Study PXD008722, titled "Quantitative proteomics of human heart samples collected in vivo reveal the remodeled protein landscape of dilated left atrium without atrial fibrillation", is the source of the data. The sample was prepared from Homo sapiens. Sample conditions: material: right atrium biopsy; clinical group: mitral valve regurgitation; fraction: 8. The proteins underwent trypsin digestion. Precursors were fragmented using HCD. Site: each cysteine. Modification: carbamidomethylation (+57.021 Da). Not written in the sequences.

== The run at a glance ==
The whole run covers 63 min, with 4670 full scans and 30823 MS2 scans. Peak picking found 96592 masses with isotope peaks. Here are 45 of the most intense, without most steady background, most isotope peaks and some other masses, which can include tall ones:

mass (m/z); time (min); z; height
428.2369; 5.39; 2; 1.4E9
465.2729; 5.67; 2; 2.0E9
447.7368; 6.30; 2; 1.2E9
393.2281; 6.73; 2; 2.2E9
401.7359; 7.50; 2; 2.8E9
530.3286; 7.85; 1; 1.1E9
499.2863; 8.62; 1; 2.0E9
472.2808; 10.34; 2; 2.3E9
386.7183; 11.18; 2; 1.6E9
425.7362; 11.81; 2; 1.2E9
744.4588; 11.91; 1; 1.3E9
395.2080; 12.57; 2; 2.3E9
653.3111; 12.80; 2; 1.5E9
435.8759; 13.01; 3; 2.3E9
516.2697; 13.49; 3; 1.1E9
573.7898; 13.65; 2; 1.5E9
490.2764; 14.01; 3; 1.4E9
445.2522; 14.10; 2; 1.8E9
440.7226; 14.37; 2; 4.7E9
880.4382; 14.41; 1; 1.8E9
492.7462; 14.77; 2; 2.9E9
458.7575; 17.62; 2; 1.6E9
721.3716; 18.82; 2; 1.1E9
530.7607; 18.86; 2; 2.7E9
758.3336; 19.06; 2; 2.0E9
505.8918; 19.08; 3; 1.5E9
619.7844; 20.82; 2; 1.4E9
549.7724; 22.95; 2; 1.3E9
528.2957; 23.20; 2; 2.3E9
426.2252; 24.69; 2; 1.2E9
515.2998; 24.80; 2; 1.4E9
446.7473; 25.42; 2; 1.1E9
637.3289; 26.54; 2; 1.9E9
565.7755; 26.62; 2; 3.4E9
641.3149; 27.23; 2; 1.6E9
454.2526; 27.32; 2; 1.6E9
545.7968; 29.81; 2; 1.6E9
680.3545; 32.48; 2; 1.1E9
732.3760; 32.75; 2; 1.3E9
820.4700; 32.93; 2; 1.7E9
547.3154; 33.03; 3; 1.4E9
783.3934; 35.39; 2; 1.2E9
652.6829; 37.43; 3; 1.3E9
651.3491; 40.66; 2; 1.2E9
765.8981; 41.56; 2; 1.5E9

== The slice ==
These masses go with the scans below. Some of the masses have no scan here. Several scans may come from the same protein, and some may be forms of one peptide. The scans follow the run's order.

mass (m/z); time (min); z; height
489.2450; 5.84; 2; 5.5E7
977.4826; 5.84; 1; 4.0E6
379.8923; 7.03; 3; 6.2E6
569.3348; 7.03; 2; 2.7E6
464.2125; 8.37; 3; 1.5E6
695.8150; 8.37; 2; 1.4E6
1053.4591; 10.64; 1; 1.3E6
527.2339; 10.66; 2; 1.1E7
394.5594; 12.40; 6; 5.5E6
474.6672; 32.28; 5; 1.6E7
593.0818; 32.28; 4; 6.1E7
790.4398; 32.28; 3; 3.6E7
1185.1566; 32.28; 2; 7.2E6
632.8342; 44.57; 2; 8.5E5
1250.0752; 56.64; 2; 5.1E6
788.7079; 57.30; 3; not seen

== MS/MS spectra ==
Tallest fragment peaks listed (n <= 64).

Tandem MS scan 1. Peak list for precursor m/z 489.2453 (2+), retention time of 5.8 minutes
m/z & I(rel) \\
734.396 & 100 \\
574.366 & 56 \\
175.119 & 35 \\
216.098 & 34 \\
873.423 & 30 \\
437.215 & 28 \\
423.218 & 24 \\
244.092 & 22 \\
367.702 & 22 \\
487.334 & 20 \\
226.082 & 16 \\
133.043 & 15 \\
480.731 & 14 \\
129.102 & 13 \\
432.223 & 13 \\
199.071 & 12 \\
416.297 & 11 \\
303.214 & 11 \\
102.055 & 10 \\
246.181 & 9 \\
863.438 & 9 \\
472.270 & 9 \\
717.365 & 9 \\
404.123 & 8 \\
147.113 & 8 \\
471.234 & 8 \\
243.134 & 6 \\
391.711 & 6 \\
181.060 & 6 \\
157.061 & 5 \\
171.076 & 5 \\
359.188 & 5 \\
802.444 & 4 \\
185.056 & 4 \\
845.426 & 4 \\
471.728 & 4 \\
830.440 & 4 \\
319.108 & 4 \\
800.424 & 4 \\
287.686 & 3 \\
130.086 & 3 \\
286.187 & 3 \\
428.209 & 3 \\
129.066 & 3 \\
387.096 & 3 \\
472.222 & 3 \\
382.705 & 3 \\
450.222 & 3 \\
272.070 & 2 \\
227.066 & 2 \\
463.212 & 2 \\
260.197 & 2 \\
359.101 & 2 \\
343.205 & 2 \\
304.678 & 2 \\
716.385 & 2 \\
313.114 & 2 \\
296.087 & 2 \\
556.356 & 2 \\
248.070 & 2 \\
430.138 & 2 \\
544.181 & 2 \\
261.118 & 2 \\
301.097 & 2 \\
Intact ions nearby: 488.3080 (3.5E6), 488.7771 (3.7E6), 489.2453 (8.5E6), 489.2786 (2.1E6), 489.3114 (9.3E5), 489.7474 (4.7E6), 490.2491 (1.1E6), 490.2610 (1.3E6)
Ion assignments: y1 at 175.119 | y2 at 303.214 | y3 at 416.297 | y4 at 487.334 | y5 at 574.366 | y5²⁺ at 287.686 | y6 at 734.396 | y6²⁺ at 367.702 | y7 at 863.438 | y7²⁺ at 432.223 | b2 at 244.092 | b3 at 404.123 | y2-NH3 at 286.187 | y5-H2O at 556.356 | y6-H2O at 716.385 | y6-NH3 at 717.365 | y6-NH3²⁺ at 359.188 | y7-H2O at 845.426 | y7-H2O²⁺ at 423.218 | b2-H2O at 226.082 | b2-NH3 at 227.066 | b3-NH3 at 387.096 | b5-H2O at 544.181 | a2 at 216.098 | parent-NH3²⁺ at 480.731 | int. CS at 248.070 | int. CSA-H2O at 301.097 | int. CSA at 319.108 | imm. E at 102.055 | imm. C(cam) at 133.043
Rank 1: NECSAIKR (prob. 99%)
From: Histone-lysine N-methyltransferase SMYD1 (SMYD1, Q8NB12)

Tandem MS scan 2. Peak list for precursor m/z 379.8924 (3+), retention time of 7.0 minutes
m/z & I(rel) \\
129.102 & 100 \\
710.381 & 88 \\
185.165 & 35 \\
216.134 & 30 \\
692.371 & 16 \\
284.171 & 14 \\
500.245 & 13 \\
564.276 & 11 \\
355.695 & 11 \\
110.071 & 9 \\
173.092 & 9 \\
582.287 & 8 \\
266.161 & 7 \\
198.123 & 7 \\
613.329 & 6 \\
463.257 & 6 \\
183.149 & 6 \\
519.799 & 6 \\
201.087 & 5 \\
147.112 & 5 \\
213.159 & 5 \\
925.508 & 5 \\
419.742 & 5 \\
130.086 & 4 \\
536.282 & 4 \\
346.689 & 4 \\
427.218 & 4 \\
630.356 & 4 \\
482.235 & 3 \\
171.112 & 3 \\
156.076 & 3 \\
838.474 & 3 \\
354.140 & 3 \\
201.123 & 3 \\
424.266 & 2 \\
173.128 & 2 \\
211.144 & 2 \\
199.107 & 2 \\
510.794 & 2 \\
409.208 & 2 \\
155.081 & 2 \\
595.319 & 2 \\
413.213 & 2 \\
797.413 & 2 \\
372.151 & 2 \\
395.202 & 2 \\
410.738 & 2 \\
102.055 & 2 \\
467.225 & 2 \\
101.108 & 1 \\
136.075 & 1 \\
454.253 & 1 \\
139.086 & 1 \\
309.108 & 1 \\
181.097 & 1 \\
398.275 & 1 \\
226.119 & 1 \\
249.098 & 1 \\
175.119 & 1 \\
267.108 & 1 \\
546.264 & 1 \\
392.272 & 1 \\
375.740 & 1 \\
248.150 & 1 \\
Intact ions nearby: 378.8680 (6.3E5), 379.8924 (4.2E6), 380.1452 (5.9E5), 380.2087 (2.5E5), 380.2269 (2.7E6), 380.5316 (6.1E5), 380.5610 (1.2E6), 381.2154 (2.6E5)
Ion assignments: y1 at 147.112 | y2 at 284.171 | y3 at 413.213 | y4 at 500.245 | y5 at 613.329 | y6 at 710.381 | y6²⁺ at 355.695 | y7 at 838.474 | y7²⁺ at 419.742 | y8 at 925.508 | y8²⁺ at 463.257 | y9²⁺ at 519.799 | b2 at 213.159 | y1-H2O at 129.102 | y1-NH3 at 130.086 | y2-H2O at 266.161 | y3-H2O at 395.202 | y4-H2O at 482.235 | y5-H2O at 595.319 | y6-H2O at 692.371 | y6-H2O²⁺ at 346.689 | y7-H2O²⁺ at 410.738 | y8-H2O²⁺ at 454.253 | y9-H2O²⁺ at 510.794 | a2 at 185.165 | int. IS-CO at 173.128 | int. PI-CO at 183.149 | int. SK-H2O at 198.123 | int. IS at 201.123 | int. PI at 211.144 | int. SK at 216.134 | int. EH-H2O at 249.098 | int. EH at 267.108 | int. SEH at 354.140 | int. PISE at 427.218 | int. ISEH at 467.225 | int. PISEH at 564.276 | imm. K at 101.108 | imm. E at 102.055 | imm. H at 110.071
Rank 1: VISKPISEHK (prob. 99%)
From: NAD-dependent malic enzyme, mitochondrial (ME2, P23368)

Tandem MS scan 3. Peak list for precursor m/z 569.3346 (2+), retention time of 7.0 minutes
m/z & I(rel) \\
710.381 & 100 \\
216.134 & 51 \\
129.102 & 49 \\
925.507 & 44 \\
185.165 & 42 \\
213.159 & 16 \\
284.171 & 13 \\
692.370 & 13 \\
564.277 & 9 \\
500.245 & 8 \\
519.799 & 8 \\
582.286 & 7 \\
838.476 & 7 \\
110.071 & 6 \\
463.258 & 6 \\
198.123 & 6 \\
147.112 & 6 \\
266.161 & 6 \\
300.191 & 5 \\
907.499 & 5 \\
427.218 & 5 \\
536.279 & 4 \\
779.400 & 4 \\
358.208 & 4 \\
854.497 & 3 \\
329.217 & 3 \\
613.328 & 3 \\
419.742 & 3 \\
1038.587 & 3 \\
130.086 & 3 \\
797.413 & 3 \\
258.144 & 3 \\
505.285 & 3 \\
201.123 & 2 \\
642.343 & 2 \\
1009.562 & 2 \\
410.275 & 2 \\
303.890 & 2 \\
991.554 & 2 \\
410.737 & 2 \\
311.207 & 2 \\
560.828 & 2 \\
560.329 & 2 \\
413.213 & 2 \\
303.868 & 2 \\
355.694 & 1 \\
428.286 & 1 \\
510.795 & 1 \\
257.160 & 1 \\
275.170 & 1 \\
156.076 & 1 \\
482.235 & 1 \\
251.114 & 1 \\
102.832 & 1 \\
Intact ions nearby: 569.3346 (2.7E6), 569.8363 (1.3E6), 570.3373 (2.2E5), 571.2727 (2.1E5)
The same neutral mass as scan 2, in a different charge state and at about the same time. Recurring here: scan 2's y5, y6, y6²⁺, y7, y7²⁺, y8, y8²⁺ and y9²⁺.
Ion assignments: y1 at 147.112 | y2 at 284.171 | y3 at 413.213 | y4 at 500.245 | y5 at 613.328 | y6 at 710.381 | y6²⁺ at 355.694 | y7 at 838.476 | y7²⁺ at 419.742 | y8 at 925.507 | y8²⁺ at 463.258 | y9 at 1038.587 | y9²⁺ at 519.799 | b2 at 213.159 | b3 at 300.191 | b4 at 428.286 | b8 at 854.497 | b9 at 991.554 | y1-H2O at 129.102 | y1-NH3 at 130.086 | y2-H2O at 266.161 | y4-H2O at 482.235 | y6-H2O at 692.370 | y7-H2O²⁺ at 410.737 | y8-H2O at 907.499 | y9-H2O²⁺ at 510.795 | b4-H2O at 410.275 | a2 at 185.165 | parent-H2O²⁺ at 560.329 | int. SK-H2O at 198.123 | int. IS at 201.123 | int. SK at 216.134 | int. ISK-H2O at 311.207 | int. ISK at 329.217 | int. PISE at 427.218 | int. PISEH at 564.277 | imm. H at 110.071 | parent-H2O²⁺+i at 560.828
Rank 1: VISKPISEHK (prob. 99%)
From: NAD-dependent malic enzyme, mitochondrial (ME2, P23368)

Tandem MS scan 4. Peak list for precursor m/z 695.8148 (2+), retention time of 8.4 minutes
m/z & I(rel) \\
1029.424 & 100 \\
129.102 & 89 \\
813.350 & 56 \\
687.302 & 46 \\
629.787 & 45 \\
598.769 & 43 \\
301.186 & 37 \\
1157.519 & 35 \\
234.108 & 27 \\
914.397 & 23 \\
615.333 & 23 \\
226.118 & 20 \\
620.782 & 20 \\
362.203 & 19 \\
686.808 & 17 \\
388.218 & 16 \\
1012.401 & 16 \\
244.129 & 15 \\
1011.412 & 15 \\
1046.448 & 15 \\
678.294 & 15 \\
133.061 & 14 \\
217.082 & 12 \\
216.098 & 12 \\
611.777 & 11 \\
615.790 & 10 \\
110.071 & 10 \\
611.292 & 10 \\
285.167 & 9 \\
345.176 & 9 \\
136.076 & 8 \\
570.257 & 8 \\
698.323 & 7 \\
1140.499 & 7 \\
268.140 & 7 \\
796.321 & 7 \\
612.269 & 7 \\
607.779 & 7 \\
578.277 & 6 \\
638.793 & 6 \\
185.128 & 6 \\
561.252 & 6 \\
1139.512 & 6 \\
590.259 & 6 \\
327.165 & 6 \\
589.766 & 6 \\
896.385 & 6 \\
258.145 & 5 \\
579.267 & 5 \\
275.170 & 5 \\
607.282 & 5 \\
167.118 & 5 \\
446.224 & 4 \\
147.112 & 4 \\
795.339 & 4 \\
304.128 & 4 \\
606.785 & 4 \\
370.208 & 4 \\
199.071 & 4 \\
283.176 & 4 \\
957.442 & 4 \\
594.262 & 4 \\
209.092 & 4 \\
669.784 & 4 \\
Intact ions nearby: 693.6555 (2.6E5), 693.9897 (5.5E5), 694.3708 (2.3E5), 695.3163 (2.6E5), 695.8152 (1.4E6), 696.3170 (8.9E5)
Ion assignments: y1 at 133.061 | y2 at 234.108 | y3 at 362.203 | y5 at 578.277 | b2 at 285.167 | b4 at 611.292 | b5 at 698.323 | b6 at 813.350 | b7 at 914.397 | b8 at 1029.424 | b9 at 1157.519 | b9²⁺ at 579.267 | b10²⁺ at 629.787 | y2-H2O at 216.098 | y2-NH3 at 217.082 | y3-NH3 at 345.176 | y5-NH3 at 561.252 | b2-NH3 at 268.140 | b4-NH3 at 594.262 | b6-H2O at 795.339 | b6-NH3 at 796.321 | b7-H2O at 896.385 | b8-H2O at 1011.412 | b8-NH3 at 1012.401 | b9-H2O at 1139.512 | b9-NH3 at 1140.499 | b9-H2O²⁺ at 570.257 | b10-H2O²⁺ at 620.782 | parent-H2O²⁺ at 686.808 | parent-NH3²⁺ at 687.302 | int. N[+0.9840]K at 244.129 | int. TN[+0.9840]KT at 446.224 | imm. Y at 136.076
Rank 1: QRYYSDTN[+0.9840]KTN (prob. 99%)
From: Electron transfer flavoprotein regulatory factor 1 (ETFRF1, Q6IPR1)

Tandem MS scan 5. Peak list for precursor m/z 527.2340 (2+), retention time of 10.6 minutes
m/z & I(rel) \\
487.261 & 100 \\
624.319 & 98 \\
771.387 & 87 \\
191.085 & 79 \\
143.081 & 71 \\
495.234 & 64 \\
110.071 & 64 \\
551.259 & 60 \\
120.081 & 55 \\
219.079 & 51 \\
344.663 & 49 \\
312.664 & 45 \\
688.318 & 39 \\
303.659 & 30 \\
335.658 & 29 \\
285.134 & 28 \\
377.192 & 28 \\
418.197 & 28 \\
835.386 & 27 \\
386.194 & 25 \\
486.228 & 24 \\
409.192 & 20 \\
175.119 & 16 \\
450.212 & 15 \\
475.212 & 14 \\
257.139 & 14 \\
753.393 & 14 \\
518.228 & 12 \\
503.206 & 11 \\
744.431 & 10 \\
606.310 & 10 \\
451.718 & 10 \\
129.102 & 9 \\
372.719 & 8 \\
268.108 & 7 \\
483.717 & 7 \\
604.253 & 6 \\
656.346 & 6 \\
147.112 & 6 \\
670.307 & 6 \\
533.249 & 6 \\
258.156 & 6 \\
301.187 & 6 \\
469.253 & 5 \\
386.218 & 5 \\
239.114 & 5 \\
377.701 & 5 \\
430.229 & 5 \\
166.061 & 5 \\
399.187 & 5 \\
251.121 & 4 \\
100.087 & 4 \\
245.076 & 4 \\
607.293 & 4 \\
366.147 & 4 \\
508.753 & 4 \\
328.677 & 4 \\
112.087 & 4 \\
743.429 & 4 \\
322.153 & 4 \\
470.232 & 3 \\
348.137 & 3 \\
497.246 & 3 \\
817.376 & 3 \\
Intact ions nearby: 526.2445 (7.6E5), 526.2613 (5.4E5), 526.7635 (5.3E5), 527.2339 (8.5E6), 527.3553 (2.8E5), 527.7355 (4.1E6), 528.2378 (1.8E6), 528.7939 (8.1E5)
Ion assignments: y1 at 175.119 | y2 at 322.153 | y3 at 450.212 | y4 at 551.259 | y5 at 688.318 | y5²⁺ at 344.663 | y6 at 835.386 | y6²⁺ at 418.197 | y7²⁺ at 483.717 | b2 at 219.079 | b3 at 366.147 | b4 at 503.206 | b5 at 604.253 | y2-CH4SO at 258.156 | y4-CH4SO at 487.261 | y4-H2O at 533.249 | y5-CH4SO at 624.319 | y5-H2O at 670.307 | y5-CH4SO²⁺ at 312.664 | y5-H2O²⁺ at 335.658 | y6-CH4SO at 771.387 | y6-H2O at 817.376 | y6-H2O²⁺ at 409.192 | y7-CH4SO²⁺ at 451.718 | b3-H2O at 348.137 | a2 at 191.085 | a4 at 475.212 | parent-CH4SO²⁺ at 495.234 | parent-H2O²⁺ at 518.228 | int. HT at 239.114 | int. FH-CO at 257.139 | int. FH at 285.134 | imm. H at 110.071 | imm. R-NH3 at 112.087 | imm. F at 120.081
Rank 1: SMFHTQM[+15.9949]R (prob. 99%)
From: Histone-lysine N-methyltransferase SMYD1 (SMYD1, Q8NB12)

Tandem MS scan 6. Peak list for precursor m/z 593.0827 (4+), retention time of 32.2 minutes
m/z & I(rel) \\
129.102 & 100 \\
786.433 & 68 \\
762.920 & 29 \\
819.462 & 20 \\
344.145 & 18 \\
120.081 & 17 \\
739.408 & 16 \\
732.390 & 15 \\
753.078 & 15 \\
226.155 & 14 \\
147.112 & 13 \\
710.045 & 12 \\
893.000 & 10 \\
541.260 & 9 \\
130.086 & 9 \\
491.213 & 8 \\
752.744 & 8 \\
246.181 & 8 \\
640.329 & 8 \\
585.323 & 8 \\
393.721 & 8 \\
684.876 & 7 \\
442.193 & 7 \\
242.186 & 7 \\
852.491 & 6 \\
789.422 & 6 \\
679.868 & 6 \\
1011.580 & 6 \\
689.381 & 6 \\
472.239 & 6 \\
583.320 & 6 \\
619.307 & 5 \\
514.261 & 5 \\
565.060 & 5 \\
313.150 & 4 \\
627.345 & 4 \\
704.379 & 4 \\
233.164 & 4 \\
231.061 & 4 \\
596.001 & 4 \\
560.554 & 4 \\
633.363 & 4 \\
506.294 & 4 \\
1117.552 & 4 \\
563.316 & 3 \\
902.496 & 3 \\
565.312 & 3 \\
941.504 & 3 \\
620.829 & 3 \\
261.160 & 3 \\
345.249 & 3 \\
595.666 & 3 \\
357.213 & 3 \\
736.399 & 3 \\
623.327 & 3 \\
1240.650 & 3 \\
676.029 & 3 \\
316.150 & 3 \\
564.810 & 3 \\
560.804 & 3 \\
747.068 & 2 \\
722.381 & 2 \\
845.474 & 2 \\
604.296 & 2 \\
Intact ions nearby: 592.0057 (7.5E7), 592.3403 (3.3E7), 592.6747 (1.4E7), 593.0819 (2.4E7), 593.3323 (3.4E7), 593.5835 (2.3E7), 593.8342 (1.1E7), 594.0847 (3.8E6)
Ion assignments: y1 at 147.112 | y2 at 246.181 | y3 at 345.249 | y6 at 689.381 | y7 at 786.433 | y7²⁺ at 393.721 | y9 at 1011.580 | y9²⁺ at 506.294 | y10²⁺ at 563.316 | y11 at 1240.650 | y11²⁺ at 620.829 | y12²⁺ at 684.876 | y14²⁺ at 762.920 | y15²⁺ at 819.462 | y16²⁺ at 893.000 | y16³⁺ at 595.666 | y17³⁺ at 633.363 | y19³⁺ at 710.045 | y20³⁺ at 752.744 | y20⁴⁺ at 564.810 | b2 at 242.186 | b3 at 357.213 | b4 at 472.239 | b5 at 585.323 | b6 at 732.390 | b7 at 845.474 | b8 at 902.496 | b12²⁺ at 679.868 | y1-H2O at 129.102 | y1-NH3 at 130.086 | int. PK at 226.155 | int. DD at 231.061 | int. LF-CO at 233.164 | int. LF at 261.160 | int. PSQ at 313.150 | int. DDL at 344.145 | int. PSQE at 442.193 | int. DDLF at 491.213 | int. PSQEV at 541.260 | int. PSQEVV at 640.329 | imm. F at 120.081 | y20⁴⁺+i at 565.060 | y20⁴⁺+2i at 565.312 | y16³⁺+i at 596.001 | y20³⁺+i at 753.078
Rank 1: LKDDLFLGVKDNPKPSQEVVK (prob. 99%)
From: Histone-lysine N-methyltransferase SMYD1 (SMYD1, Q8NB12)

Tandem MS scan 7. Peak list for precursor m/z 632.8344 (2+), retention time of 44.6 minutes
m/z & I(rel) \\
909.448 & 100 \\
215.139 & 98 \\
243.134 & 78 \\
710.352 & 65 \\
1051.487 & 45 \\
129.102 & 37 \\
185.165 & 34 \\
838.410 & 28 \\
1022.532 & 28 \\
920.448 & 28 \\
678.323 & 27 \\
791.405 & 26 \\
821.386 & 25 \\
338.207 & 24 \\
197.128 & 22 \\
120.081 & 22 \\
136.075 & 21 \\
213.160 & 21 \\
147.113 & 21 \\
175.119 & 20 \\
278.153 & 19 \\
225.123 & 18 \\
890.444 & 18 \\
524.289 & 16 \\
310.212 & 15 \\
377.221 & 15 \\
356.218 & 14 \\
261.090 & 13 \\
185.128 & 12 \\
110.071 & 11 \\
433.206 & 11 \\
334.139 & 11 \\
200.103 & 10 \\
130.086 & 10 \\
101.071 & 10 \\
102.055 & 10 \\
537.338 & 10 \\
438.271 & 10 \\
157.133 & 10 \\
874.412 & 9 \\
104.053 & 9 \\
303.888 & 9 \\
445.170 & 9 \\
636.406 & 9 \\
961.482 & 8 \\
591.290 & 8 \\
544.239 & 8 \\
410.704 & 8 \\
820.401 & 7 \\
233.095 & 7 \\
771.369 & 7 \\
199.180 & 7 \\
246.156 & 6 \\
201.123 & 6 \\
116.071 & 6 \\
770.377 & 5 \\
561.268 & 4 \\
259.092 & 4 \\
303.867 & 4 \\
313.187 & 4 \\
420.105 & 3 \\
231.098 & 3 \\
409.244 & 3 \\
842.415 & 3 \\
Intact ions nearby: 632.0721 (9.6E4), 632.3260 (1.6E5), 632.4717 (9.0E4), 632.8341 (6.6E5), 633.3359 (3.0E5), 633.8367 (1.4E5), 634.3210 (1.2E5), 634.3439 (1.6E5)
Ion assignments: y1 at 147.113 | y2 at 278.153 | y3 at 377.221 | y4 at 524.289 | y6 at 710.352 | y7 at 838.410 | y8 at 909.448 | y9 at 1022.532 | b2 at 243.134 | b3 at 356.218 | y1-H2O at 129.102 | y1-NH3 at 130.086 | y7-H2O at 820.401 | y7-NH3 at 821.386 | y7-H2O²⁺ at 410.704 | b2-H2O at 225.123 | b3-H2O at 338.207 | b4-H2O at 409.244 | a1 at 102.055 | a2 at 215.139 | int. IA-CO at 157.133 | int. IA at 185.128 | int. AQ at 200.103 | int. IAQ at 313.187 | int. GEF at 334.139 | int. GEFV at 433.206 | imm. Q at 101.071 | imm. M at 104.053 | imm. F at 120.081
Rank 1: ELIAQGEFVMK (prob. 99%)
From: Electron transfer flavoprotein regulatory factor 1 (ETFRF1, Q6IPR1)

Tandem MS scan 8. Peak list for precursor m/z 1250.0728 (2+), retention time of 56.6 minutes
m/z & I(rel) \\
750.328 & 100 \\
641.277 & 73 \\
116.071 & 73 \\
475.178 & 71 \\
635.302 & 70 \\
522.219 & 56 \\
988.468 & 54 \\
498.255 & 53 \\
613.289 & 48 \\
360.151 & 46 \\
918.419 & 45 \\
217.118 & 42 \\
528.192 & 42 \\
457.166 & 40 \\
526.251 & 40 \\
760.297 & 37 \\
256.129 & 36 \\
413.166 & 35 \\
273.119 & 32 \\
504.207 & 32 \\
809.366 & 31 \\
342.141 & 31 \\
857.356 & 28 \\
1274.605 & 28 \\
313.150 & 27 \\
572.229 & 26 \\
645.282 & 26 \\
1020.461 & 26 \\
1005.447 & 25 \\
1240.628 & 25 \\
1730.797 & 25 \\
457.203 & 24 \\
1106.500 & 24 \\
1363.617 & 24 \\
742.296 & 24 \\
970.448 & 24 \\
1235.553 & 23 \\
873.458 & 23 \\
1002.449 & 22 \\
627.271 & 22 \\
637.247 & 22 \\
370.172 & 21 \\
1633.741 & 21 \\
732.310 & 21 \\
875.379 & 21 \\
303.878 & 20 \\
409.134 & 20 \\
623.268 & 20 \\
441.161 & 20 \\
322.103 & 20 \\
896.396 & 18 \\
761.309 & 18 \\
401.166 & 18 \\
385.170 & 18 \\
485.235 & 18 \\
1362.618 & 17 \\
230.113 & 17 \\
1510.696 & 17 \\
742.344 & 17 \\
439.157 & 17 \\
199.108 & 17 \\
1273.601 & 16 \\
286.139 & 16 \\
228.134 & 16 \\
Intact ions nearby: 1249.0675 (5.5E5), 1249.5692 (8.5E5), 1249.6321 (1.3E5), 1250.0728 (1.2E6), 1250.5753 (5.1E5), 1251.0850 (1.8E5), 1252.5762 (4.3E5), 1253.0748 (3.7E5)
Ion assignments: no ion series assigned
Rank 1: unknown

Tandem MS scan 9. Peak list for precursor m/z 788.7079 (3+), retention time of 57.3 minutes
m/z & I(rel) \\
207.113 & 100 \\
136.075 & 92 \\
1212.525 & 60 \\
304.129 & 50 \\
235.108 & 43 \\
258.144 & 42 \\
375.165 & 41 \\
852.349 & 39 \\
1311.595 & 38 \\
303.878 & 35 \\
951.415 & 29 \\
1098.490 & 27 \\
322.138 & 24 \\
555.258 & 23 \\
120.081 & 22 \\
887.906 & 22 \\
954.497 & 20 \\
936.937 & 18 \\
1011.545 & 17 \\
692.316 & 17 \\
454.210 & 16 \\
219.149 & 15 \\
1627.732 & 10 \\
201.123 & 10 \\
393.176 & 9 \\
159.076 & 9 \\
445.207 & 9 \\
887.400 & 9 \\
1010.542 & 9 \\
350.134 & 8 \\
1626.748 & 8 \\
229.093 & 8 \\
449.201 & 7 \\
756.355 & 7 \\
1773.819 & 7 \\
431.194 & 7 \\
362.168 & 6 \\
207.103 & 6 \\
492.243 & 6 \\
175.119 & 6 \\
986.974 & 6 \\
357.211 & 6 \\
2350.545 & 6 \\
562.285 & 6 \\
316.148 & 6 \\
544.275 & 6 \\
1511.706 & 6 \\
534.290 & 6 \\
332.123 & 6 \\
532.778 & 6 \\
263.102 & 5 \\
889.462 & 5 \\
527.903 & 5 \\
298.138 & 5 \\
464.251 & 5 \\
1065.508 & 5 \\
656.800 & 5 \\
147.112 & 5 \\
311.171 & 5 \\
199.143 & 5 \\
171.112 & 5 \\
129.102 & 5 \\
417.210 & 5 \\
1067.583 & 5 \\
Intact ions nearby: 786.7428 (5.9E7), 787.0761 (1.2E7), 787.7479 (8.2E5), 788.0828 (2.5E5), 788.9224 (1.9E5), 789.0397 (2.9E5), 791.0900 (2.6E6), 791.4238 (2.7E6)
Ion assignments: y1 at 147.112 | y3 at 454.210 | y4 at 555.258 | y5 at 692.316 | y6 at 852.349 | y7 at 951.415 | y8 at 1098.490 | y9 at 1212.525 | y10 at 1311.595 | y12 at 1511.706 | y12²⁺ at 756.355 | y13 at 1626.748 | y14 at 1773.819 | y14²⁺ at 887.400 | y15²⁺ at 936.937 | y18²⁺ at 1065.508 | b2 at 235.108 | b3 at 322.138 | b4 at 393.176 | b5 at 492.243 | y1-H2O at 129.102 | b3-H2O at 304.129 | b4-H2O at 375.165 | a2 at 207.113 | a5 at 464.251 | int. SA at 159.076 | int. AV at 171.112 | int. VV at 199.143 | int. SL at 201.123 | int. SAV at 258.144 | int. FD at 263.102 | int. DSL-H2O at 298.138 | int. DSL at 316.148 | int. FDS-H2O at 332.123 | int. FDS at 350.134 | int. SAVV at 357.211 | int. VFD at 362.168 | int. VFDS at 449.201 | imm. F at 120.081 | imm. Y at 136.075
Rank 1: AYSAVVFDSLVNFVCHTCFK (prob. 99%)
From: Histone-lysine N-methyltransferase SMYD1 (SMYD1, Q8NB12)

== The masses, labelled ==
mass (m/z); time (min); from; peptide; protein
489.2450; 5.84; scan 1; NECSAIKR; SMYD1
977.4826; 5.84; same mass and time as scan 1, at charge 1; NECSAIKR; SMYD1
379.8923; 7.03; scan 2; VISKPISEHK; ME2
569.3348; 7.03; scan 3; VISKPISEHK; ME2
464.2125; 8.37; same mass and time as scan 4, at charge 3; QRYYSDTN[+0.9840]KTN; ETFRF1
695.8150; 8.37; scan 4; QRYYSDTN[+0.9840]KTN; ETFRF1
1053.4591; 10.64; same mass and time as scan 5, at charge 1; SMFHTQM[+15.9949]R; SMYD1
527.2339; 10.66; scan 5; SMFHTQM[+15.9949]R; SMYD1
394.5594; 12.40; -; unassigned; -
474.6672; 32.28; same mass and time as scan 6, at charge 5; LKDDLFLGVKDNPKPSQEVVK; SMYD1
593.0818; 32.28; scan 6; LKDDLFLGVKDNPKPSQEVVK; SMYD1
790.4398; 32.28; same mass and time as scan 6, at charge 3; LKDDLFLGVKDNPKPSQEVVK; SMYD1
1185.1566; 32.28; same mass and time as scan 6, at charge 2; LKDDLFLGVKDNPKPSQEVVK; SMYD1
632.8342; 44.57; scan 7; ELIAQGEFVMK; ETFRF1
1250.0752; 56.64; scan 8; unassigned; -
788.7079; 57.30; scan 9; AYSAVVFDSLVNFVCHTCFK; SMYD1

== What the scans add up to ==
- Scans 1, 5, 6 and 9: 4 peptides of Histone-lysine N-methyltransferase SMYD1 (SMYD1, Q8NB12). These scans cover residues 38-57, 88-95, 226-233 and 283-303 of its 490 residues.
- Scans 4 and 7: 2 peptides of Electron transfer flavoprotein regulatory factor 1 (ETFRF1, Q6IPR1). These scans cover residues 54-64 and 80-90 of its 90 residues.